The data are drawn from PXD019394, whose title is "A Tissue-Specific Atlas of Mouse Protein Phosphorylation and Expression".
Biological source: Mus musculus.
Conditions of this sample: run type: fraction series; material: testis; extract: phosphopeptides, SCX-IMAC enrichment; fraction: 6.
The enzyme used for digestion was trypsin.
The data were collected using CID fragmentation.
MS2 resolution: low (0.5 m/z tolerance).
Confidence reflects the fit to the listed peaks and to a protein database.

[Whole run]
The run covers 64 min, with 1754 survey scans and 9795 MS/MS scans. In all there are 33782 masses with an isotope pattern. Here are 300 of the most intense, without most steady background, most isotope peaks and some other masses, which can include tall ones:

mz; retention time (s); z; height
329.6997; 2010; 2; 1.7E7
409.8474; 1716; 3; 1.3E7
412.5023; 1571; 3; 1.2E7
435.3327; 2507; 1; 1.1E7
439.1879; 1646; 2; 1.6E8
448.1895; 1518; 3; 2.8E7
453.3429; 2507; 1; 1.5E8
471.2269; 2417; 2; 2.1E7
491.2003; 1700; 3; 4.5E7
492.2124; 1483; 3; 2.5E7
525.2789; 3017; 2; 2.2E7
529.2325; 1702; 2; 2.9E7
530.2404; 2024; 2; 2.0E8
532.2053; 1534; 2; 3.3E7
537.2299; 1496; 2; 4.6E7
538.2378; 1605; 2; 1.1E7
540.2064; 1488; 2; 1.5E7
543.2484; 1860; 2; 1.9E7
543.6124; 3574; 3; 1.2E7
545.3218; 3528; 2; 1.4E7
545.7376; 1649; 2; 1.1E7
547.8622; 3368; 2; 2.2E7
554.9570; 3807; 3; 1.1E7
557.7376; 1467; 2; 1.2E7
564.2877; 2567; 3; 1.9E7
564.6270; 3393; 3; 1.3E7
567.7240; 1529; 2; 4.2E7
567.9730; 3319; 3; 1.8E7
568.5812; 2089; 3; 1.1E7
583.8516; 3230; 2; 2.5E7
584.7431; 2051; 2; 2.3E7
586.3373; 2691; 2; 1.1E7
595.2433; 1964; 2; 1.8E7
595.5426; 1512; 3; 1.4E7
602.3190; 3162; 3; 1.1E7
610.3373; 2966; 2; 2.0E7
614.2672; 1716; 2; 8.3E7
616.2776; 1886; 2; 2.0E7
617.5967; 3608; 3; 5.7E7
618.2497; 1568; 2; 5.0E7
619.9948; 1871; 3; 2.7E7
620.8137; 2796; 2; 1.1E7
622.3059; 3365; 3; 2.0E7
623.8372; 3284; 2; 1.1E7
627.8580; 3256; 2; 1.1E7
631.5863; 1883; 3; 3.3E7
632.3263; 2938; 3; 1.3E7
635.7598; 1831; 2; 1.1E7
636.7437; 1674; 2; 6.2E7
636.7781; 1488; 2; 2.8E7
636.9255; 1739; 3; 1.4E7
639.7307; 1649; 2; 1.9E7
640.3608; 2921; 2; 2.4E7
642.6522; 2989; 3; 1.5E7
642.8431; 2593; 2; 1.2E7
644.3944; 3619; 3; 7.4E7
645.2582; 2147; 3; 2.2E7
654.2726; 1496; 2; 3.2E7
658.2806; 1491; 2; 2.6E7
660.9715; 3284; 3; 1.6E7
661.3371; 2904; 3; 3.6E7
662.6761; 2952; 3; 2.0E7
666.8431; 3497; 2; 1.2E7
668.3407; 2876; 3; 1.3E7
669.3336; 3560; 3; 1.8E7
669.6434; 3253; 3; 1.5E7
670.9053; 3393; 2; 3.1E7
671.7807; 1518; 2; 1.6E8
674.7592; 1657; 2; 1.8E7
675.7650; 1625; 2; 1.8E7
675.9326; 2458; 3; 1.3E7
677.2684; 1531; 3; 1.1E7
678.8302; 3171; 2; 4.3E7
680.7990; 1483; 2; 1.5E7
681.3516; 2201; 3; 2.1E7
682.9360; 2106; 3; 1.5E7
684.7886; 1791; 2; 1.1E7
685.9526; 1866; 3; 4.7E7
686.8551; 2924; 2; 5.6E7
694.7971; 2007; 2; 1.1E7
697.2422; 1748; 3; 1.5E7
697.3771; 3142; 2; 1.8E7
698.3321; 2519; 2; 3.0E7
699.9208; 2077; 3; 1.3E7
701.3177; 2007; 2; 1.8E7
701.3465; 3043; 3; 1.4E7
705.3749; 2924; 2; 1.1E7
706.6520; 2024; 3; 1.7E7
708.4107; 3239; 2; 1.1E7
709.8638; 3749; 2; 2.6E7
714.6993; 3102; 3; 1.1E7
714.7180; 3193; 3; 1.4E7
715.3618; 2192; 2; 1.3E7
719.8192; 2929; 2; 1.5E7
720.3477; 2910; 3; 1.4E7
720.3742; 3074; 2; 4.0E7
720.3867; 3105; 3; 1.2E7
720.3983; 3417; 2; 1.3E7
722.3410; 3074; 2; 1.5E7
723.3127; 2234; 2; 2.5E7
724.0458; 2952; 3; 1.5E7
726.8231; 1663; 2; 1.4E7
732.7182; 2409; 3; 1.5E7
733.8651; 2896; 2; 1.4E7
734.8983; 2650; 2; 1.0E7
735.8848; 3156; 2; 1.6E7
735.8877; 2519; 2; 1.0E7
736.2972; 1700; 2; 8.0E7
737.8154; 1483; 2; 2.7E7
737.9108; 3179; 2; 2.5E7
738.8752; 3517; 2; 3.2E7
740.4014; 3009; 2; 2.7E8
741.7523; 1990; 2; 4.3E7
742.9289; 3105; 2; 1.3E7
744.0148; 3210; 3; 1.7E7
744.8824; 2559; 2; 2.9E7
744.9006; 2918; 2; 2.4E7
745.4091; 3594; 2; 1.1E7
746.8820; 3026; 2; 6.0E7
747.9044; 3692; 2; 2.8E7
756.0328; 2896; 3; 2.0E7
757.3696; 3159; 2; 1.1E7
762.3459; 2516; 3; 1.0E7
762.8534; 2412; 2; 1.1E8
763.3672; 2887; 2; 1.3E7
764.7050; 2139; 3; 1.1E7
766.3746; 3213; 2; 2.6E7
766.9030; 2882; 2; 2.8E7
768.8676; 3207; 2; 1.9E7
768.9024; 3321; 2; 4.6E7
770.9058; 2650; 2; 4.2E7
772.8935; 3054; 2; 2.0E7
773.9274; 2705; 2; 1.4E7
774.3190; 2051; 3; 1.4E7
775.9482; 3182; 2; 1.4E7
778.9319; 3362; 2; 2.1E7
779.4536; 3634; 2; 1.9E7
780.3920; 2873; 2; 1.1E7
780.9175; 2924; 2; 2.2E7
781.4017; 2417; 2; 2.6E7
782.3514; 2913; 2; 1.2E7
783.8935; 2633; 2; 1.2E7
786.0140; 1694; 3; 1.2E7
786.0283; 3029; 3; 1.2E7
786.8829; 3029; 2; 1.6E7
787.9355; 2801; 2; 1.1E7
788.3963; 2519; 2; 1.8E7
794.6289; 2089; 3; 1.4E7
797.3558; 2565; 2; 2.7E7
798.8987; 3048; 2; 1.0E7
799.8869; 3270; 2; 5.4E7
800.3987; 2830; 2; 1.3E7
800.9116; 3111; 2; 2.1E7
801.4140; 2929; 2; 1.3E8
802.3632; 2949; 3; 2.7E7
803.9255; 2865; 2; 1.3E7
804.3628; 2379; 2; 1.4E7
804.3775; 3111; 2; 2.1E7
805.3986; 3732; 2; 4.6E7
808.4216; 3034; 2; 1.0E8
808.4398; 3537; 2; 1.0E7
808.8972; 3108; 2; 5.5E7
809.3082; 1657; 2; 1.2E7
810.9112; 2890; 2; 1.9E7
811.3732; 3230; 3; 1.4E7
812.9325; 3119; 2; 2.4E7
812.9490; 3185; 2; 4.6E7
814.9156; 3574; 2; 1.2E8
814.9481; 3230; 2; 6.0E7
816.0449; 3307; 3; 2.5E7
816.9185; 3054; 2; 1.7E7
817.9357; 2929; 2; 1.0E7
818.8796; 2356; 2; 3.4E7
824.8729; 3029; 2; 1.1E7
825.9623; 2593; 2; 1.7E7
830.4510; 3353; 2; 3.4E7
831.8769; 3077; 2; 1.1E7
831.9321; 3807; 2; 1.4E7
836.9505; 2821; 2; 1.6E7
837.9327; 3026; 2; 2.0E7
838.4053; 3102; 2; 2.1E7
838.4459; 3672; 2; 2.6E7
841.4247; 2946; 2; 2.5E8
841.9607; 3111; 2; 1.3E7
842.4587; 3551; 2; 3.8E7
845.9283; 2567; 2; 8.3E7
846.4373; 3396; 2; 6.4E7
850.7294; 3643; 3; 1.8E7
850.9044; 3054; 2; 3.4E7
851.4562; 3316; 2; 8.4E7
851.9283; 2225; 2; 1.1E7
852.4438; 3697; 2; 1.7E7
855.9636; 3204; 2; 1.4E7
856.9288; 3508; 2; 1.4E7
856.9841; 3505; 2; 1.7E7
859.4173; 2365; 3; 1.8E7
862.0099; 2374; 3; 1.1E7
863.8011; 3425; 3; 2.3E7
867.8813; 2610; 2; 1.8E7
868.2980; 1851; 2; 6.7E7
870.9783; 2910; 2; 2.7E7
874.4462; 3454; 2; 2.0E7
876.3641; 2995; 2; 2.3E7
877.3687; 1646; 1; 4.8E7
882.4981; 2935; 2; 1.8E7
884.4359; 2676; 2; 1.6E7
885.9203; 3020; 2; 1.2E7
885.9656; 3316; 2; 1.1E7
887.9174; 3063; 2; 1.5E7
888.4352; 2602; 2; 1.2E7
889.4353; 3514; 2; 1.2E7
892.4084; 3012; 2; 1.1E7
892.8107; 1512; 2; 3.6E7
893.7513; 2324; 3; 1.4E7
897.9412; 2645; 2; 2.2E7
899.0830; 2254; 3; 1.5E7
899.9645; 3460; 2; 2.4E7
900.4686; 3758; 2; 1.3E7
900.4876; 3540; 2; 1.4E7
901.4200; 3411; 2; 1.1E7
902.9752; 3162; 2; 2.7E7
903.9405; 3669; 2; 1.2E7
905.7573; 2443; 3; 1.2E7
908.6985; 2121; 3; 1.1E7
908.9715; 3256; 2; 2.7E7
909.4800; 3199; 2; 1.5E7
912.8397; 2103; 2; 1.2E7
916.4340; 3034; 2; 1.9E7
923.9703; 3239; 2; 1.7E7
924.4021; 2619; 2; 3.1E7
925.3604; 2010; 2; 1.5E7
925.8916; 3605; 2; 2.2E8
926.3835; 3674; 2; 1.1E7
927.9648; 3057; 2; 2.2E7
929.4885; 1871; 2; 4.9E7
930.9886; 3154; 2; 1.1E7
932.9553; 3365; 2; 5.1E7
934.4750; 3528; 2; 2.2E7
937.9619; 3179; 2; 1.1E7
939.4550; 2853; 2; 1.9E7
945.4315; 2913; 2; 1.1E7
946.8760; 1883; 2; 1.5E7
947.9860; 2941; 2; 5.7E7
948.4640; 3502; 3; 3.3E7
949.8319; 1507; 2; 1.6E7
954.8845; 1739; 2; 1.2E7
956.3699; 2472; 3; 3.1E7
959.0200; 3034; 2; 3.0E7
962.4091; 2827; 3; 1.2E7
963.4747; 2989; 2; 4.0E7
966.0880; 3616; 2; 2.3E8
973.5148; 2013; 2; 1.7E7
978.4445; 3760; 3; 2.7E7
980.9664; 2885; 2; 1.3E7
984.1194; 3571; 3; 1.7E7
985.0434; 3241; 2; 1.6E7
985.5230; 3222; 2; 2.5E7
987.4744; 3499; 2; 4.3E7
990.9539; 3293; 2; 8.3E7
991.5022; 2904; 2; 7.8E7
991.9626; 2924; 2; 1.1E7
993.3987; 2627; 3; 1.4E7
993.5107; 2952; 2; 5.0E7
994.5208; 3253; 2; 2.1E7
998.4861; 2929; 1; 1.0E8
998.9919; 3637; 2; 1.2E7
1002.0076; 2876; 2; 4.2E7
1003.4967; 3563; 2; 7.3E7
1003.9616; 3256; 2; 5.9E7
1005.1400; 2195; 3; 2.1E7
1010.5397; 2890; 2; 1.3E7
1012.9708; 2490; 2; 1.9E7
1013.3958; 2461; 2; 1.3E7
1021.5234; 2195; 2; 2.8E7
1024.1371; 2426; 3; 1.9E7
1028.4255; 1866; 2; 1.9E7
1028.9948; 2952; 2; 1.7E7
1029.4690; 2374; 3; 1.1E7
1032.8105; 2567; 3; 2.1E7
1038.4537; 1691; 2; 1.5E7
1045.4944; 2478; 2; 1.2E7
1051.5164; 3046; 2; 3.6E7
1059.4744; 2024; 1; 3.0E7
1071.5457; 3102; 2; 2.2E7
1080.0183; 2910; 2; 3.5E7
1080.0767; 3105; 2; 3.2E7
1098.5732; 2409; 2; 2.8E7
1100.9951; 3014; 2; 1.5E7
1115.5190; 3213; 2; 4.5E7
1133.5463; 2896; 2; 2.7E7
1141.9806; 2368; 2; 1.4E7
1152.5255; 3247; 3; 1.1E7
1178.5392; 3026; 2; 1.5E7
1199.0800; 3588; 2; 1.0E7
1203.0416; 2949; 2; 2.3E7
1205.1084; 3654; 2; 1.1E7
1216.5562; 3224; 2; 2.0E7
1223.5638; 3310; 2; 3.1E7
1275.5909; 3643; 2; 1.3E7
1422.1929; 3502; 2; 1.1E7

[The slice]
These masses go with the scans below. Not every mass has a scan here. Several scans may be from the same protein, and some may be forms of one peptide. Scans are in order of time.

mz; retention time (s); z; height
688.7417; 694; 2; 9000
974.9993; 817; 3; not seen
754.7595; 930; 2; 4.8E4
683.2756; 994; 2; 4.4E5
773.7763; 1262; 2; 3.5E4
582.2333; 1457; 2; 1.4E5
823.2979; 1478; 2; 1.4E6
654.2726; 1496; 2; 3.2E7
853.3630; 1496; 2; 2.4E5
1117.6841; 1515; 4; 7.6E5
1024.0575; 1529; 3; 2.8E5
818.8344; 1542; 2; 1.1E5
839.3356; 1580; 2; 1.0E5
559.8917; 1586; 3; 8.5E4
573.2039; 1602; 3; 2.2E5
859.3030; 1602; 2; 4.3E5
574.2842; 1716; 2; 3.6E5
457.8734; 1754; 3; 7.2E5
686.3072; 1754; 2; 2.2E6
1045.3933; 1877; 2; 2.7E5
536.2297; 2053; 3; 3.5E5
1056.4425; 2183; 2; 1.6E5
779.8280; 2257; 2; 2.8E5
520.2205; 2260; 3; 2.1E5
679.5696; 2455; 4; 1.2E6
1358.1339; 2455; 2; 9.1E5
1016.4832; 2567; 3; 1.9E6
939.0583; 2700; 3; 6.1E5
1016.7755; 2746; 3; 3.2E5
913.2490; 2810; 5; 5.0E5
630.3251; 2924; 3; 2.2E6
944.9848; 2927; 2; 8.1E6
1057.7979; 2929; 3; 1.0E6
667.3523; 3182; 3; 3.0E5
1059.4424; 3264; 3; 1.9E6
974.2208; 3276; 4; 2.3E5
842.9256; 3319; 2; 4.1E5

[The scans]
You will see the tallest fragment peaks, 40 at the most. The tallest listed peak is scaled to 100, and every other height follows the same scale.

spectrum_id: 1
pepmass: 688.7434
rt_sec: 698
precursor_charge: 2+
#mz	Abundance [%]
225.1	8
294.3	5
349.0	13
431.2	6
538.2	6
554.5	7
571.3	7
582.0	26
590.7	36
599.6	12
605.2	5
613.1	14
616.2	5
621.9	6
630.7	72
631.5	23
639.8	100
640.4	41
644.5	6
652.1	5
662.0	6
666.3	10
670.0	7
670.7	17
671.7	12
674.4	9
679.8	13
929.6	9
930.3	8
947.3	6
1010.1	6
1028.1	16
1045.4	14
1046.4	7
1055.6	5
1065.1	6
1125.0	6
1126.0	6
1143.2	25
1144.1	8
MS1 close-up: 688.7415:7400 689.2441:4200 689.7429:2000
Peaks accounted for: 349.0 (y_3) | 674.4 (y_6) | 225.1 (b_2) | 1028.1 (b_9) | 1143.2 (b_10) | 294.3 (b_3-98) | 605.2 (b_6-98) | 930.3 (b_9-98) | 1010.1 (b_9-18) | 1045.4 (b_10-98) | 639.8 (p-98^2) | 679.8 (p-18^2) | 1046.4 (b_10-98 isotope) | 1144.1 (b_10 isotope)
Putative IDs:
#1 SHS(+79.97)GSS(+79.97)PEVDSK [low]
#2 SHS(+79.97)GS(+79.97)SPEVDSK [very low]
#3 SHSGS(+79.97)S(+79.97)PEVDSK [very low]
#4 S(+79.97)HSGSS(+79.97)PEVDSK [very low]
Localization is not certain.
From: Serine/arginine repetitive matrix protein 2 (Srrm2, Q8BTI8)

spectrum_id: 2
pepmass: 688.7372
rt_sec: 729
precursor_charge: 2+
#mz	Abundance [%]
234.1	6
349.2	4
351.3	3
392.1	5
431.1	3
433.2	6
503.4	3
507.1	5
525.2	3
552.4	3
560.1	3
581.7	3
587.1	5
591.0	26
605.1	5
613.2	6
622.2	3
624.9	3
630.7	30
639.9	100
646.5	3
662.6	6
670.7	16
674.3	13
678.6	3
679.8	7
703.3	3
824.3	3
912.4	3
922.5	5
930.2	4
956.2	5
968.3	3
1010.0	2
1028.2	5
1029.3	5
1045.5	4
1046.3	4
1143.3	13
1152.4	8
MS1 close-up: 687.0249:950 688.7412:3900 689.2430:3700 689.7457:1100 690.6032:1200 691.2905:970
Peaks accounted for: 234.1 (y_2) | 349.2 (y_3) | 674.3 (y_6) | 1152.4 (y_10) | 392.1 (b_3) | 703.3 (b_6) | 1028.2 (b_9) | 1143.3 (b_10) | 824.3 (y_7-17) | 968.3 (y_9-17) | 351.3 (b_4-98) | 431.1 (b_4-18) | 605.1 (b_6-98) | 930.2 (b_9-98) | 1045.5 (b_10-98) | 639.9 (p-98^2) | 679.8 (p-18^2)
Putative IDs:
#1 SHS(+79.97)GSS(+79.97)PEVDSK [moderate]
#2 SHS(+79.97)GS(+79.97)SPEVDSK [very low]
#3 S(+79.97)HSGSS(+79.97)PEVDSK [very low]
Localization is not certain.
From: Serine/arginine repetitive matrix protein 2 (Srrm2, Q8BTI8)

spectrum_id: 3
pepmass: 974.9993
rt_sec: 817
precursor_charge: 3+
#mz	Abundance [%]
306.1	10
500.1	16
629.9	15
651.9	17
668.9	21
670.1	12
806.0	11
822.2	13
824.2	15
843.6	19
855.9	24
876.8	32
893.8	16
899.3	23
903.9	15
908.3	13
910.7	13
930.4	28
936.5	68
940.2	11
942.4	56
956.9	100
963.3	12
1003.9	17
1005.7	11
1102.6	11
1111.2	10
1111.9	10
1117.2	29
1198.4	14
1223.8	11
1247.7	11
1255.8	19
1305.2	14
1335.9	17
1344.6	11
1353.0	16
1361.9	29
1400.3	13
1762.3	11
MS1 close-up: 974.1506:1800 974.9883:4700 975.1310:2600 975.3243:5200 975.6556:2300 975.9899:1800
Peaks accounted for: 855.9 (y_14^2) | 899.3 (y_15^2) | 1117.2 (y_20^2) | 1247.7 (y_23^2) | 1305.2 (y_24^2) | 1361.9 (y_25^2) | 908.3 (y_25^3) | 306.1 (y_5-98^2) | 893.8 (y_16-98^2) | 1198.4 (y_23-98^2) | 1353.0 (y_25-18^2) | 500.1 (b_5-17) | 942.4 (p-98^3)
Putative IDs:
#1 VTNDSSSSSSSSSS(+79.97)DSDSDGEEHDS(+79.97)DR [very low]
#2 VTNDSSSSSSSSSSDS(+79.97)DSDGEEHDS(+79.97)DR [very low]
#3 VTNDSSSSSSSSSSDSDS(+79.97)DGEEHDS(+79.97)DR [very low]
#4 VTNDSSSSSSSSS(+79.97)SDSDSDGEEHDS(+79.97)DR [very low]
Localization is not certain.
From: NADH dehydrogenase (Ubiquinone) flavoprotein 3 (Ndufv3, Q91WP8), if the peptide is right

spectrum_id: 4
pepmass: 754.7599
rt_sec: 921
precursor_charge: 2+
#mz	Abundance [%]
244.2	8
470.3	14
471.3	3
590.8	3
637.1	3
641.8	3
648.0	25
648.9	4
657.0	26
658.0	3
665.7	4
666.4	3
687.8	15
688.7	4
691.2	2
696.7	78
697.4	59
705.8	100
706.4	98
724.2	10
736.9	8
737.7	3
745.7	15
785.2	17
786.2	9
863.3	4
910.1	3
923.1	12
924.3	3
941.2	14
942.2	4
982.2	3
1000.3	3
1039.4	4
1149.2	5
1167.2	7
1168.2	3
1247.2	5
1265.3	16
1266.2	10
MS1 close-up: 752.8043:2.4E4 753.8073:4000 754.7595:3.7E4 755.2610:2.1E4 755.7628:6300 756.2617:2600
Peaks accounted for: 244.2 (y_2) | 470.3 (y_4) | 637.1 (y_5) | 724.2 (y_6) | 648.0 (y_10^2) | 785.2 (b_6) | 1039.4 (b_8) | 1265.3 (b_10) | 982.2 (y_8-17) | 941.2 (b_8-98) | 1167.2 (b_10-98) | 1247.2 (b_10-18) | 705.8 (p-98^2) | 745.7 (p-18^2) | 786.2 (b_6 isotope) | 942.2 (b_8-98 isotope) | 1168.2 (b_10-98 isotope) | 1266.2 (b_10 isotope)
Putative IDs:
#1 GRS(+79.97)EC(+57.02)DSS(+79.97)PEPK [moderate]
#2 GRSEC(+57.02)DS(+79.97)S(+79.97)PEPK [very low]
Localization is not certain.
From: Serine/arginine repetitive matrix protein 2 (Srrm2, Q8BTI8)

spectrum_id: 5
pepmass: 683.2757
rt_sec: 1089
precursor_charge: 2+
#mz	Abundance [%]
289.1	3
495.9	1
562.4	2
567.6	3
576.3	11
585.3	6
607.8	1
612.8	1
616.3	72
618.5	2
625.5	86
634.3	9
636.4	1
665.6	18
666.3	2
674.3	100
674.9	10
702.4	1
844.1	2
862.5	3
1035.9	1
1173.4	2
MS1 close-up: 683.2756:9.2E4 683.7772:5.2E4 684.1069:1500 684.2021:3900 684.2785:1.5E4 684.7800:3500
Peaks accounted for: 289.1 (y_2) | 562.4 (y_9^2) | 862.5 (b_7) | 1173.4 (b_10-18) | 634.3 (p-98^2) | 674.3 (p-18^2)
Putative IDs:
#1 EISS(+79.97)S(+79.97)PTSKNR [low]
#2 EIS(+79.97)SS(+79.97)PTSKNR [very low]
#3 EIS(+79.97)S(+79.97)SPTSKNR [very low]
Localization is not certain.
From: Serine/arginine repetitive matrix protein 2 (Srrm2, Q8BTI8)

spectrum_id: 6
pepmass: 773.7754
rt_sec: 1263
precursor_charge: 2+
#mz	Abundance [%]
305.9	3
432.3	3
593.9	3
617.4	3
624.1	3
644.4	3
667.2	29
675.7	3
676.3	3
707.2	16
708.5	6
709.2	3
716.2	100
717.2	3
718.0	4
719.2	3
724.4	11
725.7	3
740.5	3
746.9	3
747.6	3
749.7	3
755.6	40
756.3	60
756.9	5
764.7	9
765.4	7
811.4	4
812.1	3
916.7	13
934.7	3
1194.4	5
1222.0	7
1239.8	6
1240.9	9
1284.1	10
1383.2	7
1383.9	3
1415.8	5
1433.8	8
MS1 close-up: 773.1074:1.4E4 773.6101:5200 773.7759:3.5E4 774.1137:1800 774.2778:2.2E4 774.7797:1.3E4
Peaks accounted for: 432.3 (y_4) | 644.4 (y_6) | 811.4 (y_7) | 1194.4 (y_10) | 617.4 (y_11-98^2) | 1284.1 (b_11-17) | 764.7 (p-18^2)
Putative IDs:
#1 QSHS(+79.97)ESS(+79.97)PDGEVK [low]
#2 QSHSES(+79.97)S(+79.97)PDGEVK [very low]
Localization is not certain.
From: Serine/arginine repetitive matrix protein 2 (Srrm2, Q8BTI8)

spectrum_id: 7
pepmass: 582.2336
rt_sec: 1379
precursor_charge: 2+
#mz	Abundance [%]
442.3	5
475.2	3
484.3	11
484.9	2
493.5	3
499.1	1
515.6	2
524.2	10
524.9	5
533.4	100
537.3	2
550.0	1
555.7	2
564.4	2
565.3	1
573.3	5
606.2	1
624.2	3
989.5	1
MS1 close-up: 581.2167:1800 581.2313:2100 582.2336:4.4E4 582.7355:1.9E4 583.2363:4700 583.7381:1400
Peaks accounted for: 442.3 (y_4) | 989.5 (b_9) | 624.2 (b_6-98) | 533.4 (p-98^2) | 573.3 (p-18^2)
Putative IDs:
#1 S(+79.97)RSGSS(+79.97)PGLR [very low]
#2 SRS(+79.97)GSS(+79.97)PGLR [very low]
#3 SRSGS(+79.97)S(+79.97)PGLR [very low]
#4 S(+79.97)RSGS(+79.97)SPGLR [very low]
Localization is not certain.
From: Serine/arginine repetitive matrix protein 2 (Srrm2, Q8BTI8), if the peptide is right

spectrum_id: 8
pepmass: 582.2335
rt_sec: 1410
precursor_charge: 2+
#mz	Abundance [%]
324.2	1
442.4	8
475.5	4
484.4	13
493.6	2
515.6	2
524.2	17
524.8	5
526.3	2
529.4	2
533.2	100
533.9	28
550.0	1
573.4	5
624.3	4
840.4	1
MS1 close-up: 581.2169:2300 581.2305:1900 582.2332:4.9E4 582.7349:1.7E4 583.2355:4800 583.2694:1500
Peaks accounted for: 442.4 (y_4) | 324.2 (b_2) | 624.3 (b_6-98) | 533.2 (p-98^2) | 573.4 (p-18^2)
Putative IDs:
#1 S(+79.97)RSGSS(+79.97)PGLR [very low]
#2 S(+79.97)RS(+79.97)GSSPGLR [very low]
#3 S(+79.97)RSGS(+79.97)SPGLR [very low]
Localization is not certain.
From: Serine/arginine repetitive matrix protein 2 (Srrm2, Q8BTI8), if the peptide is right

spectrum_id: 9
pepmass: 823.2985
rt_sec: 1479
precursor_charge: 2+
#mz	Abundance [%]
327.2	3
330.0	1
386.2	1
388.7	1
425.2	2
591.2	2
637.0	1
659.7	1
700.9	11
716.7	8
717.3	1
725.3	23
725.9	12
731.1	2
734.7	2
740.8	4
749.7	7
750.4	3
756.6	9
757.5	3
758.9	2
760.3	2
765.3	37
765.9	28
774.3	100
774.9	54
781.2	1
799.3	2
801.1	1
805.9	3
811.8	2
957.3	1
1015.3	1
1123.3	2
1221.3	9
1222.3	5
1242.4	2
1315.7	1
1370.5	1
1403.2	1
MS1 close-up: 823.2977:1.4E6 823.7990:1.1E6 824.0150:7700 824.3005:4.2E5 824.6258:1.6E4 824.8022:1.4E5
Peaks accounted for: 799.3 (y_6) | 1221.3 (y_10) | 425.2 (b_3) | 1242.4 (b_10) | 749.7 (b_12^2) | 327.2 (b_3-98) | 591.2 (b_5-98) | 1015.3 (b_9-98) | 700.9 (b_12-98^2) | 740.8 (b_12-18^2) | 774.3 (p-98^2) | 1222.3 (y_10 isotope)
Putative IDs:
#1 SRT(+79.97)PS(+79.97)ASHEEQQE [low]
#2 S(+79.97)RTPS(+79.97)ASHEEQQE [very low]
Localization is not certain.
From: Small glutamine-rich tetratricopeptide repeat-containing protein alpha (Sgta, Q8BJU0)

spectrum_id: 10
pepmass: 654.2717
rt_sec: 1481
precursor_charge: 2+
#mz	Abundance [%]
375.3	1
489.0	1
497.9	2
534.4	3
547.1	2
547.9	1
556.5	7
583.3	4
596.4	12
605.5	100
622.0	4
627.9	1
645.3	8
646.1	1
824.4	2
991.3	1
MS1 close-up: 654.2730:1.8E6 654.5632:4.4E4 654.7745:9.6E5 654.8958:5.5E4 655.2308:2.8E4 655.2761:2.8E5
Peaks accounted for: 375.3 (y_3) | 547.1 (y_9^2) | 605.5 (p-98^2) | 645.3 (p-18^2)
Putative IDs:
#1 SQTS(+79.97)PKGS(+79.97)LSR [moderate]
#2 SQTS(+79.97)PKGSLS(+79.97)R [very low]
Localization is not certain.
From: Serine/arginine repetitive matrix protein 2 (Srrm2, Q8BTI8), if the peptide is right

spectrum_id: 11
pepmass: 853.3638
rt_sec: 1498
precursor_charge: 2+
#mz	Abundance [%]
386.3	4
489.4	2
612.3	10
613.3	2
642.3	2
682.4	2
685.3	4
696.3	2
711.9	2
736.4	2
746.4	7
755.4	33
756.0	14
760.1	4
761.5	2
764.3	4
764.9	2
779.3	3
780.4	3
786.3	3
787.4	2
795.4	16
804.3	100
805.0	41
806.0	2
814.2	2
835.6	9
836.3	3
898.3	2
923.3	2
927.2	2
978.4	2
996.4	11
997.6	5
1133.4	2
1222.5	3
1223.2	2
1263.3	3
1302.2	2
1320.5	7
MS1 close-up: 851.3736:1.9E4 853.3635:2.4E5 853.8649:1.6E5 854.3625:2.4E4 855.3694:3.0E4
Peaks accounted for: 386.3 (y_4) | 612.3 (y_6) | 779.3 (y_7) | 836.3 (y_8) | 923.3 (y_9) | 1320.5 (b_12) | 685.3 (b_7-98) | 996.4 (b_10-98) | 1222.5 (b_12-98) | 804.3 (p-98^2) | 613.3 (y_6 isotope)
Putative IDs:
#1 VSSS(+79.97)RSVSGS(+79.97)PEPAAK [very low]
#2 VSS(+79.97)SRSVSGS(+79.97)PEPAAK [very low]
#3 VSSSRS(+79.97)VSGS(+79.97)PEPAAK [very low]
#4 VS(+79.97)SSRSVSGS(+79.97)PEPAAK [very low]
Localization is not certain.
From: Serine/arginine repetitive matrix protein 1 (Srrm1, Q52KI8)

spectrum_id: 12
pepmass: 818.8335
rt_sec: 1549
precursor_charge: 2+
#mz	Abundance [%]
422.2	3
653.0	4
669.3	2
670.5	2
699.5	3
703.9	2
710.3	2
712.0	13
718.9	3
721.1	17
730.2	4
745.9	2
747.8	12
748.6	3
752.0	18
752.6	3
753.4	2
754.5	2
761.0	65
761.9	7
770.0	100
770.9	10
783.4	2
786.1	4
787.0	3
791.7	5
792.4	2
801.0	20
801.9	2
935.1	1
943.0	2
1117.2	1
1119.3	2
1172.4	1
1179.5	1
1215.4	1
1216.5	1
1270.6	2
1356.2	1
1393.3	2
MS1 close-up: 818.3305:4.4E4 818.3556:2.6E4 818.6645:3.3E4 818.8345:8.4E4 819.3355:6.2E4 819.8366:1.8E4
Peaks accounted for: 422.2 (y_4) | 718.9 (y_13^2) | 1215.4 (b_11) | 792.4 (y_8-98) | 753.4 (y_14-18^2) | 730.2 (b_7-17) | 770.0 (p-98^2)
Putative IDs:
#1 ISQHGGS(+79.97)STS(+79.97)LSSTK [very low]
#2 IS(+79.97)QHGGSSTS(+79.97)LSSTK [very low]
#3 ISQHGGS(+79.97)S(+79.97)TSLSSTK [very low]
#4 ISQHGGS(+79.97)ST(+79.97)SLSSTK [very low]
Localization is not certain.
From: Serine/threonine-protein kinase DCLK1 (Dclk1, Q9JLM8), if the peptide is right

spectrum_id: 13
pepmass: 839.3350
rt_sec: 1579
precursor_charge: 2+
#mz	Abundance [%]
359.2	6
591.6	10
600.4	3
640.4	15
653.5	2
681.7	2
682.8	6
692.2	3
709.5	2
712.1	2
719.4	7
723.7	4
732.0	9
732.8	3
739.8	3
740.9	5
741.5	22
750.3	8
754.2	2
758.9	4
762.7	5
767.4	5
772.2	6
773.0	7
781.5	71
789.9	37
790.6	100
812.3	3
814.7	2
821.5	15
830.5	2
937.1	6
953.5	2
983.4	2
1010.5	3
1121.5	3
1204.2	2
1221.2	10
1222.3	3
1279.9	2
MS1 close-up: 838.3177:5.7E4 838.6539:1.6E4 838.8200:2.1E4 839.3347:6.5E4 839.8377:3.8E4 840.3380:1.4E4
Peaks accounted for: 359.2 (y_3) | 741.5 (y_7) | 640.4 (y_12^2) | 723.7 (y_13^2) | 767.4 (y_14^2) | 937.1 (b_9) | 983.4 (b_11-98) | 1121.5 (b_12-17) | 1221.2 (b_13-98) | 591.6 (y_11^2 or y_12-98^2) | 790.6 (p-98^2) | 1222.3 (b_13-98 isotope)
Putative IDs:
#1 SGSS(+79.97)PGLRDGSGT(+79.97)PSR [moderate]
#2 SGS(+79.97)SPGLRDGSGT(+79.97)PSR [very low]
Localization is not certain.
From: Serine/arginine repetitive matrix protein 2 (Srrm2, Q8BTI8), if the peptide is right

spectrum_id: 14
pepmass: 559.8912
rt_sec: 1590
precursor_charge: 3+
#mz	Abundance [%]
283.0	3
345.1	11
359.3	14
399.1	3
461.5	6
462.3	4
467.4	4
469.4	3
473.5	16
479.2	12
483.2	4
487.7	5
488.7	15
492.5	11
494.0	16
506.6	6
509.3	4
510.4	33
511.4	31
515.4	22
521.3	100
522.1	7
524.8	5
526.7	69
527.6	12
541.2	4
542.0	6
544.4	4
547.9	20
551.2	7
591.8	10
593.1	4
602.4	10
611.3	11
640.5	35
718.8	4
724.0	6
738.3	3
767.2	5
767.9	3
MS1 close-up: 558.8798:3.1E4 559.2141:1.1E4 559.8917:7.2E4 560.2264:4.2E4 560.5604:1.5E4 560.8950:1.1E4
Peaks accounted for: 359.3 (y_3) | 591.8 (y_11^2) | 640.5 (y_12^2) | 724.0 (y_13^2) | 767.2 (y_14^2) | 399.1 (b_4) | 469.4 (b_9^2) | 488.7 (b_10-18^2) | 492.5 (b_11-98^2) | 611.3 (b_13-98^2)
Putative IDs:
#1 SGSS(+79.97)PGLRDGSGT(+79.97)PSR [moderate]
#2 SGS(+79.97)SPGLRDGSGT(+79.97)PSR [very low]
#3 SGSS(+79.97)PGLRDGS(+79.97)GTPSR [very low]
Localization is not certain.
From: Serine/arginine repetitive matrix protein 2 (Srrm2, Q8BTI8)

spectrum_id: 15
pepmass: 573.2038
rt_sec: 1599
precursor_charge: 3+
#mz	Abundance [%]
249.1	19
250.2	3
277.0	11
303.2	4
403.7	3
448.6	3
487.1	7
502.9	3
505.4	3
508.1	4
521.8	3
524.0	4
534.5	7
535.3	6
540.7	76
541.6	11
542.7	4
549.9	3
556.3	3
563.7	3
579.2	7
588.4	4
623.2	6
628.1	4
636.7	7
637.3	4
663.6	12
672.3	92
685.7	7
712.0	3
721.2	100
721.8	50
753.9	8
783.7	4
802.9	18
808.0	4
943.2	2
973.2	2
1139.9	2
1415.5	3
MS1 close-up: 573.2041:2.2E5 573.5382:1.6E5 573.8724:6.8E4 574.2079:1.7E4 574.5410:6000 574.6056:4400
Peaks accounted for: 303.2 (y_2) | 505.4 (y_4) | 403.7 (y_7^2) | 973.2 (y_8) | 628.1 (y_10^2) | 685.7 (y_11^2) | 721.2 (y_12^2) | 802.9 (y_13^2) | 277.0 (b_2) | 549.9 (b_9^2) | 1415.5 (b_12) | 579.2 (y_10-98^2) | 636.7 (y_11-98^2) | 672.3 (y_12-98^2) | 753.9 (y_13-98^2) | 249.1 (a_2) | 540.7 (p-98^3)
Putative IDs:
#1 LYADS(+79.97)DS(+79.97)GEDSDKR [high]
From: Kinesin-like protein KIF1C (Kif1c, O35071)

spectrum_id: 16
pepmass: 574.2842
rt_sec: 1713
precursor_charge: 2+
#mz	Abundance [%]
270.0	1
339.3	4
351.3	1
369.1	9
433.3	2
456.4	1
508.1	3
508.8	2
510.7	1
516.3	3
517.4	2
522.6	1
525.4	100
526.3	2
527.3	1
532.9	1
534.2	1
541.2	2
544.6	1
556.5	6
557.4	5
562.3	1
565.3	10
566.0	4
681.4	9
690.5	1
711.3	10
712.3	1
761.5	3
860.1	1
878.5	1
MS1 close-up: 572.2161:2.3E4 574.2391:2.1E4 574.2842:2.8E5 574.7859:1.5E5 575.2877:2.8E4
Peaks accounted for: none made
Putative IDs: no peptide assigned

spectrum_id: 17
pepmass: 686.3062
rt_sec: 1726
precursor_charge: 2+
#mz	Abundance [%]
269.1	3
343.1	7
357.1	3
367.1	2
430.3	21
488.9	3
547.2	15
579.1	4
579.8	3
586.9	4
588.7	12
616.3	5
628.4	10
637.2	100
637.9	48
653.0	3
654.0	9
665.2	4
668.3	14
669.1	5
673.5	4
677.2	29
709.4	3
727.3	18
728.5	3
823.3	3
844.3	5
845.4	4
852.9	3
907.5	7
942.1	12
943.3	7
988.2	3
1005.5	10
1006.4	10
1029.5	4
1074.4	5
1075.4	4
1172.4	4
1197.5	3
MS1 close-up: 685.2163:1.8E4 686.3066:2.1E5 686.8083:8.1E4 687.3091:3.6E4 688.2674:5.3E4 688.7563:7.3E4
Peaks accounted for: 343.1 (y_3) | 430.3 (y_4) | 727.3 (y_7) | 1005.5 (y_9) | 1172.4 (y_10) | 586.9 (y_10^2) | 367.1 (b_3) | 942.1 (b_8) | 1029.5 (b_9) | 1197.5 (b_11) | 709.4 (y_7-18) | 907.5 (y_9-98) | 1074.4 (y_10-98) | 269.1 (b_3-98) | 547.2 (b_5-98) | 628.4 (b_5-17) | 844.3 (b_8-98) | 637.2 (p-98^2) | 677.2 (p-18^2) | 728.5 (y_7 isotope) | 845.4 (b_8-98 isotope) | 943.3 (b_8 isotope) | 1075.4 (y_10-98 isotope)
Putative IDs:
#1 AKS(+79.97)PT(+79.97)PSLSPAR [very high]
From: Serine/arginine repetitive matrix protein 1 (Srrm1, Q52KI8)

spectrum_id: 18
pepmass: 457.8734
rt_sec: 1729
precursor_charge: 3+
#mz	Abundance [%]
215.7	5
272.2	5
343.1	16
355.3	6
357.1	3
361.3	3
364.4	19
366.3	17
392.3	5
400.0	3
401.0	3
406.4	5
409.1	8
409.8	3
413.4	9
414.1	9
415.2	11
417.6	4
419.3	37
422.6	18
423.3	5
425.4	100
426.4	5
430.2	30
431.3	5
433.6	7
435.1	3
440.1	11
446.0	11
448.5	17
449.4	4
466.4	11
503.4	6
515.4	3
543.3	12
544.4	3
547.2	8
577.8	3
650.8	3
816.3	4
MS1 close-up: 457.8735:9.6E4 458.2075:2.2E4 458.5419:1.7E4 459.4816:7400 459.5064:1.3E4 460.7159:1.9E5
Peaks accounted for: 343.1 (y_3) | 430.2 (y_4) | 543.3 (y_5) | 272.2 (y_5^2) | 364.4 (y_7^2) | 503.4 (y_9^2) | 650.8 (y_11^2) | 415.2 (b_7^2) | 547.2 (b_5-98) | 422.6 (b_8-98^2) | 466.4 (b_9-98^2) | 366.3 (b_4-98 or b_7-98^2) | 425.4 (p-98^3) | 431.3 (y_4 isotope) | 544.4 (y_5 isotope)
Putative IDs:
#1 AKS(+79.97)PT(+79.97)PSLSPAR [high]
From: Serine/arginine repetitive matrix protein 1 (Srrm1, Q52KI8)

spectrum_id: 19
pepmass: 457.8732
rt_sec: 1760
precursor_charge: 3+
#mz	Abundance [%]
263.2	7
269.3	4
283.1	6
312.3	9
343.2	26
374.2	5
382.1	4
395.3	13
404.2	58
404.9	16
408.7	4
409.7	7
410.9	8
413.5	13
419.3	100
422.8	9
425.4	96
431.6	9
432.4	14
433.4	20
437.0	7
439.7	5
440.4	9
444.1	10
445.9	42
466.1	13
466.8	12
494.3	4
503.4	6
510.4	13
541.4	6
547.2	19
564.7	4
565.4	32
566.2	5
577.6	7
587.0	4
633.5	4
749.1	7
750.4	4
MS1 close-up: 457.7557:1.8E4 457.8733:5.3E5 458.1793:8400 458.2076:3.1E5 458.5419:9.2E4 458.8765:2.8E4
Peaks accounted for: 343.2 (y_3) | 510.4 (y_4) | 312.3 (y_5^2) | 404.2 (y_7^2) | 503.4 (y_9^2) | 587.0 (y_10^2) | 565.4 (b_5) | 431.6 (b_8^2) | 263.2 (y_5-98^2) | 395.3 (y_7-18^2) | 269.3 (b_3-98) | 547.2 (b_5-18) | 422.8 (b_8-18^2) | 425.4 (p-98^3) | 566.2 (b_5 isotope)
Putative IDs:
#1 AKS(+79.97)PTPSLS(+79.97)PAR [high]
From: Serine/arginine repetitive matrix protein 1 (Srrm1, Q52KI8)

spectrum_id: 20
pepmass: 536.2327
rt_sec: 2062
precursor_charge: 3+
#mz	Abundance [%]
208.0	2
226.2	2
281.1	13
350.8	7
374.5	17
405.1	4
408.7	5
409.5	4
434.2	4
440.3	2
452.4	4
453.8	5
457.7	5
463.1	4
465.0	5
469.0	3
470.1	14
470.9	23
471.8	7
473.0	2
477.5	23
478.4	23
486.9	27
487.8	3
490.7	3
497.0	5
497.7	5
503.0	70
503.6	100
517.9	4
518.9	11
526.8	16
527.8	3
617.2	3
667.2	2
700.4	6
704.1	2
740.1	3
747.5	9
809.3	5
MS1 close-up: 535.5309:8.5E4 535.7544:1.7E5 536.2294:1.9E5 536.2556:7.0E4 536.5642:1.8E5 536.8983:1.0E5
Peaks accounted for: 700.4 (y_6) | 350.8 (y_6^2) | 434.2 (y_7^2) | 490.7 (y_8^2) | 503.0 (b_8^2) | 226.2 (b_2-98) | 809.3 (b_7-98) | 405.1 (b_7-98^2) | 453.8 (b_8-98^2) | 470.1 (a_4) | 503.6 (p-98^3)
Putative IDs:
#1 RS(+79.97)SSELS(+79.97)PEVVEK [low]
#2 RSS(+79.97)SELS(+79.97)PEVVEK [very low]
#3 RSSS(+79.97)ELS(+79.97)PEVVEK [very low]
Localization is not certain.
From: Serine/arginine repetitive matrix protein 2 (Srrm2, Q8BTI8)

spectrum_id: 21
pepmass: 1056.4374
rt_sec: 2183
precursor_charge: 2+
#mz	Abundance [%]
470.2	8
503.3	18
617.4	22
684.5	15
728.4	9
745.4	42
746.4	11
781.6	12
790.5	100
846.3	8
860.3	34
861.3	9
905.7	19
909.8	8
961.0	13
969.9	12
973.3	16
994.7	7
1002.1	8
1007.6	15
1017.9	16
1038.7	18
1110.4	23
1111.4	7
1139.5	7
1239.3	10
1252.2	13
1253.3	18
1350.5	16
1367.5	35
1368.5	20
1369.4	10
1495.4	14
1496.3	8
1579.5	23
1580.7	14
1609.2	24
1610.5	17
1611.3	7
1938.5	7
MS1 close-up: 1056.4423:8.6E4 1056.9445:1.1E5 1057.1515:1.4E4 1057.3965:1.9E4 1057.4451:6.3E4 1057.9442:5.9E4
Peaks accounted for: 503.3 (y_4) | 617.4 (y_5) | 745.4 (y_6) | 860.3 (y_7) | 973.3 (y_8) | 1110.4 (y_9) | 1239.3 (y_10) | 1367.5 (y_11) | 1579.5 (y_13) | 790.5 (y_13^2) | 905.7 (y_15^2) | 1938.5 (y_16) | 969.9 (y_16^2) | 1002.1 (b_8) | 1139.5 (b_9) | 1495.4 (b_12) | 728.4 (y_6-17) | 684.5 (y_11^2 or b_11^2) | 961.0 (y_16-18^2 or b_16-17^2) | 1350.5 (b_11-17 or y_11-17) | 746.4 (y_6 isotope) | 861.3 (y_7 isotope) | 1368.5 (y_11 isotope) | 1496.3 (b_12 isotope)
Putative IDs:
#1 (+42.01)-METEPDQEHLDQNPC(+57.02)AR [very high]
From: Vacuolar protein sorting-associated protein 8 homolog (Vps8, Q0P5W1)

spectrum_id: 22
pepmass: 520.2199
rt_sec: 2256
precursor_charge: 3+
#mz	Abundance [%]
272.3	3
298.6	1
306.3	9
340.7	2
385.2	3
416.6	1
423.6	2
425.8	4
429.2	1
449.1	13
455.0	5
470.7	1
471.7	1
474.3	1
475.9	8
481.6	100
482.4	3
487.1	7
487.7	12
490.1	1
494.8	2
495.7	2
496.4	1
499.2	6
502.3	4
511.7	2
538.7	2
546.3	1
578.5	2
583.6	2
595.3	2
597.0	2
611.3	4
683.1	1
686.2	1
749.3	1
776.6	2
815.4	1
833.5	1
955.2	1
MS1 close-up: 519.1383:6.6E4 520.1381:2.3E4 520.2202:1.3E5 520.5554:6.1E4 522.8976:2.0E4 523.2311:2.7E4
Peaks accounted for: 272.3 (y_2) | 385.2 (y_3) | 611.3 (y_5) | 306.3 (y_5^2) | 481.6 (y_8^2) | 597.0 (b_4) | 340.7 (y_6-98^2) | 499.2 (b_4-98) | 425.8 (b_7-98^2) | 595.3 (b_10-98^2) | 487.7 (p-98^3)
Putative IDs:
#1 C(+57.02)RS(+79.97)LPSS(+79.97)PELPR [high]
#2 C(+57.02)RSLPS(+79.97)S(+79.97)PELPR [very low]
Localization is not certain.
From: Dual specificity testis-specific protein kinase 1 (Tesk1, O70146)

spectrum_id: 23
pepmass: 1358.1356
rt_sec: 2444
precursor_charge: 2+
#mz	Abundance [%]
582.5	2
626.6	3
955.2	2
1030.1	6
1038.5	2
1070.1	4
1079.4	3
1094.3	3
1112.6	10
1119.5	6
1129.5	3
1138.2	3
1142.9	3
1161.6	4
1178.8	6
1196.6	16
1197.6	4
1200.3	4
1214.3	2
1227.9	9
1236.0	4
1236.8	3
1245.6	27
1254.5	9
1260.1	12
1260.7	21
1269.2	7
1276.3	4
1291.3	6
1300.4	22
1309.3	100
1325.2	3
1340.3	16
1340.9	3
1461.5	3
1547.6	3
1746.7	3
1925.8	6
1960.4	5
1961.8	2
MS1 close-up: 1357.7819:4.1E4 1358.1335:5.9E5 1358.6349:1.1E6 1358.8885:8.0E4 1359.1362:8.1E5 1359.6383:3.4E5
Peaks accounted for: none made
Putative IDs: no confident match

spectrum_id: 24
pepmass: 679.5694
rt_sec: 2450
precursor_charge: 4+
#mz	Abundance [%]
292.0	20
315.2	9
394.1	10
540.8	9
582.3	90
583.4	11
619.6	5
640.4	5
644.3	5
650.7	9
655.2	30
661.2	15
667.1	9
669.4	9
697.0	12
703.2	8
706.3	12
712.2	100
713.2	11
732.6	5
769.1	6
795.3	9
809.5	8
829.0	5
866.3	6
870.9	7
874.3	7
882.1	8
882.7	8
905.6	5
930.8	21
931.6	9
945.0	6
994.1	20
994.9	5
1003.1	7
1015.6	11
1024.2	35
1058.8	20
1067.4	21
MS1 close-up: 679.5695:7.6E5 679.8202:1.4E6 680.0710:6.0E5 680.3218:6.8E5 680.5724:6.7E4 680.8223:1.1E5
Peaks accounted for: 315.2 (y_3) | 582.3 (y_6) | 292.0 (y_6^2) | 669.4 (y_7) | 394.1 (b_4) | 930.8 (b_17^2) | 1024.2 (b_18^2) | 882.1 (b_17-98^2) | 1067.4 (b_19^2 or b_20-98^2) | 655.2 (p-98^4) | 583.4 (y_6 isotope)
Putative IDs:
#1 KPPAPPS(+79.97)PVQSQS(+79.97)PSTNWSPAVPAK [low]
#2 KPPAPPS(+79.97)PVQSQSPS(+79.97)TNWSPAVPAK [very low]
#3 KPPAPPSPVQS(+79.97)QS(+79.97)PSTNWSPAVPAK [very low]
#4 KPPAPPS(+79.97)PVQS(+79.97)QSPSTNWSPAVPAK [very low]
Localization is not certain.
From: Serine/arginine repetitive matrix protein 1 (Srrm1, Q52KI8), if the peptide is right

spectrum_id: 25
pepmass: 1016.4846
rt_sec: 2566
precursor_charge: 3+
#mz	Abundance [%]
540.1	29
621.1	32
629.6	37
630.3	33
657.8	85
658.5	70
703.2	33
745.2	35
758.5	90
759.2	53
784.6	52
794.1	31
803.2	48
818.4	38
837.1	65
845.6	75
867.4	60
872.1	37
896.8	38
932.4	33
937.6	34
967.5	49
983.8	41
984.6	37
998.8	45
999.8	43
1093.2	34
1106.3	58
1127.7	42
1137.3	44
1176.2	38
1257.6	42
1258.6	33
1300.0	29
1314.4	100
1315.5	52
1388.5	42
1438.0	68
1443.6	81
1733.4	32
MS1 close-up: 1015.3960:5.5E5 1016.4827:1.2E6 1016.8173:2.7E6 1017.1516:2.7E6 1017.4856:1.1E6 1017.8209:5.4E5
Peaks accounted for: 758.5 (y_7) | 845.6 (y_8) | 932.4 (y_9) | 1257.6 (y_12) | 1314.4 (y_13) | 657.8 (y_13^2) | 1443.6 (y_14) | 872.1 (y_17^2) | 1106.3 (y_21^2) | 837.1 (b_8) | 803.2 (b_15^2) | 867.4 (b_16^2) | 540.1 (b_11-98^2) | 818.4 (b_16-98^2) | 1300.0 (b_25-17^2 or b_25-18^2) | 983.8 (p-98^3) | 1258.6 (y_12 isotope) | 1315.5 (y_13 isotope)
Putative IDs:
#1 S(+79.97)PGSNSKVPEIEVTVEGPNNSSPQTSAVR [low]
#2 SPGSNS(+79.97)KVPEIEVTVEGPNNSSPQTSAVR [very low]
#3 SPGS(+79.97)NSKVPEIEVTVEGPNNSSPQTSAVR [very low]
Localization is not certain.
From: General transcription factor II-I (Gtf2i, Q9ESZ8)

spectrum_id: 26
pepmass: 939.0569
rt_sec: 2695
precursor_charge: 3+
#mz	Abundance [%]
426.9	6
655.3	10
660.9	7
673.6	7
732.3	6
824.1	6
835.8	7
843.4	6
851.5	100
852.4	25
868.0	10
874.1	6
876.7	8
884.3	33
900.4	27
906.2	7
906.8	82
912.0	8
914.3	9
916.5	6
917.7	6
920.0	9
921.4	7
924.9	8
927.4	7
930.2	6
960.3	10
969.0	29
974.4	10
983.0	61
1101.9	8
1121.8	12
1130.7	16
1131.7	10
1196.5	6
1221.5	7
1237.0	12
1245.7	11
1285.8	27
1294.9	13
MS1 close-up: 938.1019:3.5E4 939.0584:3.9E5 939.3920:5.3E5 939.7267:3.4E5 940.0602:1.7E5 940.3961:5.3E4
Peaks accounted for: 655.3 (y_6) | 851.5 (y_8) | 1245.7 (y_11) | 1294.9 (y_22^2) | 906.2 (y_23^3) | 983.0 (b_16^2) | 1130.7 (b_19^2) | 1285.8 (y_22-18^2) | 884.3 (b_15-98^2) | 1121.8 (b_19-18^2 or b_19-17^2) | 906.8 (p-98^3) | 852.4 (y_8 isotope)
Putative IDs:
#1 VQEEEEEEEGS(+79.97)NTS(+79.97)KVPVVSEAHL [low]
#2 VQEEEEEEEGS(+79.97)NT(+79.97)SKVPVVSEAHL [very low]
#3 VQEEEEEEEGSNT(+79.97)S(+79.97)KVPVVSEAHL [very low]
Localization is not certain.
From: Choline/ethanolamine transporter FLVCR2 (Flvcr2, Q91X85)

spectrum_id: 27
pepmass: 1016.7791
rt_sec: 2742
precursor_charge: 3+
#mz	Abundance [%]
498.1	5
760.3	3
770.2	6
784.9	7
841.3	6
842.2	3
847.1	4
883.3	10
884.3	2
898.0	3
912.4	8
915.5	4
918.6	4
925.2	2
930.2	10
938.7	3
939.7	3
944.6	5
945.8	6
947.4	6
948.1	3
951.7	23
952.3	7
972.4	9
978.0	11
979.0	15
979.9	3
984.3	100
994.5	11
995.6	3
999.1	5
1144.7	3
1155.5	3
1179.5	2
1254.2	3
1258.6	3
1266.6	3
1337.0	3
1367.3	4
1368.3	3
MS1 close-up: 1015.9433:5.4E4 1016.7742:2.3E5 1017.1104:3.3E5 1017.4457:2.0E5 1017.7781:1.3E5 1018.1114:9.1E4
Peaks accounted for: 760.3 (y_7) | 1155.5 (y_10) | 847.1 (y_15^2) | 979.0 (y_17^2) | 784.9 (b_13^2) | 841.3 (b_14^2) | 898.0 (b_15^2) | 947.4 (b_16^2) | 1266.6 (b_21^2) | 994.5 (b_9-98) | 1258.6 (b_11-98) | 930.2 (y_17-98^2 or y_16^2) | 984.3 (p-98^3) | 995.6 (b_9-98 isotope)
Putative IDs:
#1 SEPDRGRLT(+79.97)PS(+79.97)PDIIVLS(+79.97)DNEASSPR [very low]
#2 S(+79.97)EPDRGRLTPS(+79.97)PDIIVLS(+79.97)DNEASSPR [very low]
#3 SEPDRGRLT(+79.97)PS(+79.97)PDIIVLSDNEASS(+79.97)PR [very low]
#4 S(+79.97)EPDRGRLTPS(+79.97)PDIIVLSDNEASS(+79.97)PR [very low]
Localization is not certain.
From: Transcriptional repressor p66-beta (Gatad2b, Q8VHR5), if the peptide is right

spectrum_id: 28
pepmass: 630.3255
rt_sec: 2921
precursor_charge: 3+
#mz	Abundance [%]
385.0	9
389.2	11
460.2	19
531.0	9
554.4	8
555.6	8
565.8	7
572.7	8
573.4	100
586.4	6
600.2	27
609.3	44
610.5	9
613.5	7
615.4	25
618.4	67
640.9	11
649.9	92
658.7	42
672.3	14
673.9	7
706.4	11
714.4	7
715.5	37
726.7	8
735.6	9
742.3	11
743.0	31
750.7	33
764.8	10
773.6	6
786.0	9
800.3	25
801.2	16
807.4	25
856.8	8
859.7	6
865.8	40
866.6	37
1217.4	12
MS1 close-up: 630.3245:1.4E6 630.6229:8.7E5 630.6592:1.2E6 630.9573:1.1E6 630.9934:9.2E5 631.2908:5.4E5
Peaks accounted for: 389.2 (y_3) | 460.2 (y_4) | 573.4 (y_5) | 672.3 (y_6) | 773.6 (y_7) | 865.8 (y_17^2) | 1217.4 (b_13) | 609.3 (b_13^2) | 658.7 (b_14^2) | 715.5 (b_15^2) | 750.7 (b_16^2) | 807.4 (y_16-18^2) | 586.4 (b_7-18) | 649.9 (b_14-18^2) | 706.4 (b_15-18^2) | 600.2 (y_11^2 or b_13-18^2)
Putative IDs:
#1 ASVGSDSSPAEQTVLATLR [high]
From: Testicular spindle-associated protein SHCBP1L (Shcbp1l, Q3TTP0)

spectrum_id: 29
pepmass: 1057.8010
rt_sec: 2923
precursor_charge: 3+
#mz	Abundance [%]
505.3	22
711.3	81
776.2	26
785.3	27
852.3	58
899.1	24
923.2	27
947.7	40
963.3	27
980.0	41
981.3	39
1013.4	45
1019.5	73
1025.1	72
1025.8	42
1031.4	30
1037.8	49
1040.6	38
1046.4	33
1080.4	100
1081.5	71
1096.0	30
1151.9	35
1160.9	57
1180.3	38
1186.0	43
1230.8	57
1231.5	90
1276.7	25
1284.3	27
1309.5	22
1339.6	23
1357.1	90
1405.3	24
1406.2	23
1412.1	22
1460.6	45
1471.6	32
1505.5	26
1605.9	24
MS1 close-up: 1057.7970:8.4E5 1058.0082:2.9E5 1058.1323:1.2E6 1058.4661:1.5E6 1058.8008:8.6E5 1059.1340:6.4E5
Peaks accounted for: 852.3 (y_7) | 1080.4 (y_9) | 1309.5 (y_11) | 899.1 (y_15^2) | 947.7 (y_16^2) | 1031.4 (y_17^2) | 1231.5 (y_21^2) | 711.3 (b_6) | 923.2 (b_8) | 1046.4 (b_18^2) | 1096.0 (b_19^2) | 1160.9 (b_20^2) | 1405.3 (b_24^2) | 963.3 (y_8-18) | 1339.6 (y_12-98) | 1180.3 (b_11-98) | 1505.5 (b_14-98) | 1460.6 (b_25-18^2) | 776.2 (y_13-18^2 or y_13-17^2) | 785.3 (y_14-98^2 or y_13^2) | 1025.1 (p-98^3) | 1081.5 (y_9 isotope)
Putative IDs:
#1 GHTQTWPDTSS(+79.97)PEVMQTQVES(+79.97)PLLQSK [low]
#2 GHTQTWPDTSS(+79.97)PEVMQTQVESPLLQS(+79.97)K [very low]
#3 GHTQTWPDTS(+79.97)SPEVMQTQVES(+79.97)PLLQSK [very low]
#4 GHTQTWPDT(+79.97)SSPEVMQTQVES(+79.97)PLLQSK [very low]
Localization is not certain.
From: Serine/arginine repetitive matrix protein 2 (Srrm2, Q8BTI8)

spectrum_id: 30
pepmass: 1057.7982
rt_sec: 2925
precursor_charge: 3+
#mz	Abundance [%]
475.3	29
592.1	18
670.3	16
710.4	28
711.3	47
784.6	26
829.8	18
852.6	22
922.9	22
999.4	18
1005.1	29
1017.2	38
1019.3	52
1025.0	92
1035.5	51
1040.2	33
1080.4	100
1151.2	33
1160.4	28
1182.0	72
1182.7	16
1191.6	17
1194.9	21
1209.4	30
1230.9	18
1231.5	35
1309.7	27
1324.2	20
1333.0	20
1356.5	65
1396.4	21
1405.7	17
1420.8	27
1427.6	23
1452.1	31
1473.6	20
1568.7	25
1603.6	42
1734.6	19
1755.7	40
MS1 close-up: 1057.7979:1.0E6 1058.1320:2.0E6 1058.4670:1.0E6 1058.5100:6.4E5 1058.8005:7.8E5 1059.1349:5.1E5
Peaks accounted for: 475.3 (y_4) | 1080.4 (y_9) | 1309.7 (y_11) | 1568.7 (y_13) | 1182.7 (y_20^2) | 1230.9 (y_21^2) | 1324.2 (y_22^2) | 711.3 (b_6) | 1603.6 (b_14) | 1734.6 (b_15) | 1160.4 (b_20^2) | 1405.7 (b_24^2) | 1191.6 (y_10-17) | 670.3 (y_12-98^2) | 922.9 (b_16-18^2) | 1194.9 (b_21-98^2) | 1356.5 (b_24-98^2) | 1420.8 (b_25-98^2) | 1025.0 (p-98^3)
Putative IDs:
#1 GHTQTWPDTSS(+79.97)PEVMQTQVES(+79.97)PLLQSK [moderate]
#2 GHTQTWPDTS(+79.97)SPEVMQTQVES(+79.97)PLLQSK [very low]
Localization is not certain.
From: Serine/arginine repetitive matrix protein 2 (Srrm2, Q8BTI8)

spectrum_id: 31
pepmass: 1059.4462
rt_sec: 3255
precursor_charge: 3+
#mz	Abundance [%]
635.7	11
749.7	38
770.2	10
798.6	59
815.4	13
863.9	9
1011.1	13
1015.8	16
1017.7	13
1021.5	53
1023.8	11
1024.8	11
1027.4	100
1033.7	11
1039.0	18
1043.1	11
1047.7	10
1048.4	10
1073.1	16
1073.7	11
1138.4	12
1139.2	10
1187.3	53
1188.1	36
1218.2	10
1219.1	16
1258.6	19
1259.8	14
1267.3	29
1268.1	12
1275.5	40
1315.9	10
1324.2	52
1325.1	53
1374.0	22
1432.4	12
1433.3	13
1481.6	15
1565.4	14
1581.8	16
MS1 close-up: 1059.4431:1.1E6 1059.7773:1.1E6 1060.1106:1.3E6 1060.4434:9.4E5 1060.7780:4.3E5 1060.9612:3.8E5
Peaks accounted for: 635.7 (y_10^2) | 798.6 (y_13^2) | 863.9 (y_14^2) | 1017.7 (y_16^2) | 1187.3 (y_19^2) | 1267.3 (y_20^2) | 1324.2 (y_21^2) | 1374.0 (y_22^2) | 1581.8 (b_13) | 1218.2 (y_20-98^2) | 1325.1 (y_22-98^2) | 749.7 (y_12^2 or y_13-98^2) | 1138.4 (y_18^2 or y_19-98^2) | 1275.5 (y_21-98^2 or a_11) | 1481.6 (y_12-17 or y_24^2)
Putative IDs:
#1 TNTNVNC(+57.02)PIEC(+57.02)FMPLDVQADRDDS(+79.97)RE [very high]
From: Fibronectin (Fn1, P11276)

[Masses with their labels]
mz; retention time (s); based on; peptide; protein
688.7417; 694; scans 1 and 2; SHS(+79.97)GSS(+79.97)PEVDSK (site uncertain); Srrm2
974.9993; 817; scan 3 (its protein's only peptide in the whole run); VTNDSSSSSSSSSS(+79.97)DSDSDGEEHDS(+79.97)DR (only a guess); Ndufv3, if the peptide is right (rests on one peptide)
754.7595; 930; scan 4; GRS(+79.97)EC(+57.02)DSS(+79.97)PEPK (site uncertain); Srrm2
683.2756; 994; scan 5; EISS(+79.97)S(+79.97)PTSKNR (site uncertain); Srrm2
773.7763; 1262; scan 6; QSHS(+79.97)ESS(+79.97)PDGEVK (site uncertain); Srrm2
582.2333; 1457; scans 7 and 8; S(+79.97)RSGSS(+79.97)PGLR (only a guess); Srrm2, if the peptide is right
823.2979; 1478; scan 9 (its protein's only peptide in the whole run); SRT(+79.97)PS(+79.97)ASHEEQQE (site uncertain); Sgta (rests on one peptide)
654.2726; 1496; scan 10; SQTS(+79.97)PKGS(+79.97)LSR (uncertain); Srrm2, if the peptide is right
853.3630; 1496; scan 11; VSSS(+79.97)RSVSGS(+79.97)PEPAAK (site uncertain); Srrm1
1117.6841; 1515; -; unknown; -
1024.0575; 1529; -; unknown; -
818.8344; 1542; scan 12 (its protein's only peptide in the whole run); ISQHGGS(+79.97)STS(+79.97)LSSTK (only a guess); Dclk1, if the peptide is right (rests on one peptide)
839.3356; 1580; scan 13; SGSS(+79.97)PGLRDGSGT(+79.97)PSR (uncertain); Srrm2, if the peptide is right
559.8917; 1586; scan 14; SGSS(+79.97)PGLRDGSGT(+79.97)PSR (site uncertain); Srrm2
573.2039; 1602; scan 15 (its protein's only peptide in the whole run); LYADS(+79.97)DS(+79.97)GEDSDKR; Kif1c (rests on one peptide)
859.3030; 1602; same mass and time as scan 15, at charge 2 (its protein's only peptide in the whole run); LYADS(+79.97)DS(+79.97)GEDSDKR; Kif1c (rests on one peptide)
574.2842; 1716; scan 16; unknown; -
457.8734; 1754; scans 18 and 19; AKS(+79.97)PTPSLS(+79.97)PAR; Srrm1
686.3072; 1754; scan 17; AKS(+79.97)PT(+79.97)PSLSPAR; Srrm1
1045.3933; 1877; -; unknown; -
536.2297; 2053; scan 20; RS(+79.97)SSELS(+79.97)PEVVEK (site uncertain); Srrm2
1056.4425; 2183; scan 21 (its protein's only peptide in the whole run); (+42.01)-METEPDQEHLDQNPC(+57.02)AR; Vps8 (rests on one peptide)
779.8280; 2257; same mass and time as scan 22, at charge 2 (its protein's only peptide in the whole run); C(+57.02)RS(+79.97)LPSS(+79.97)PELPR (site uncertain); Tesk1 (rests on one peptide)
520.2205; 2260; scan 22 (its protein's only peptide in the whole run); C(+57.02)RS(+79.97)LPSS(+79.97)PELPR (site uncertain); Tesk1 (rests on one peptide)
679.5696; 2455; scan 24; KPPAPPS(+79.97)PVQSQS(+79.97)PSTNWSPAVPAK (only a guess); Srrm1, if the peptide is right
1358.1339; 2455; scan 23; unknown; -
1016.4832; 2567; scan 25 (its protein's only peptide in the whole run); S(+79.97)PGSNSKVPEIEVTVEGPNNSSPQTSAVR (site uncertain); Gtf2i (rests on one peptide)
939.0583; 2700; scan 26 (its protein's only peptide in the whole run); VQEEEEEEEGS(+79.97)NTS(+79.97)KVPVVSEAHL (site uncertain); Flvcr2 (rests on one peptide)
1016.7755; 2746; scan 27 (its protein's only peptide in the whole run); SEPDRGRLT(+79.97)PS(+79.97)PDIIVLS(+79.97)DNEASSPR (only a guess); Gatad2b, if the peptide is right (rests on one peptide)
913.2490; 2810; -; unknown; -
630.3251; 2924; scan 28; ASVGSDSSPAEQTVLATLR; Shcbp1l
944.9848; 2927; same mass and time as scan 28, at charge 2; ASVGSDSSPAEQTVLATLR; Shcbp1l
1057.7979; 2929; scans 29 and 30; GHTQTWPDTSS(+79.97)PEVMQTQVES(+79.97)PLLQSK (site uncertain); Srrm2
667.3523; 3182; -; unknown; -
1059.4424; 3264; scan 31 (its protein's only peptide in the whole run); TNTNVNC(+57.02)PIEC(+57.02)FMPLDVQADRDDS(+79.97)RE; Fn1 (rests on one peptide)
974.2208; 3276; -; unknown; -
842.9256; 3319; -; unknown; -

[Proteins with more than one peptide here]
- Scans 1, 2, 4, 5, 6, 14, 20, 29 and 30: 7 peptides of Serine/arginine repetitive matrix protein 2 (Srrm2, Q8BTI8). These scans cover residues 450-460, 845-857, 1028-1054, 1337-1349, 1397-1412, 1432-1443 and 1533-1544 of its 2703 residues. Scans 7, 8, 10 and 13 may belong here too.
- Scans 11, 17, 18 and 19: 2 peptides of Serine/arginine repetitive matrix protein 1 (Srrm1, Q52KI8). These scans cover residues 788-803 and 830-841 of its 946 residues. Scan 24 may belong here too.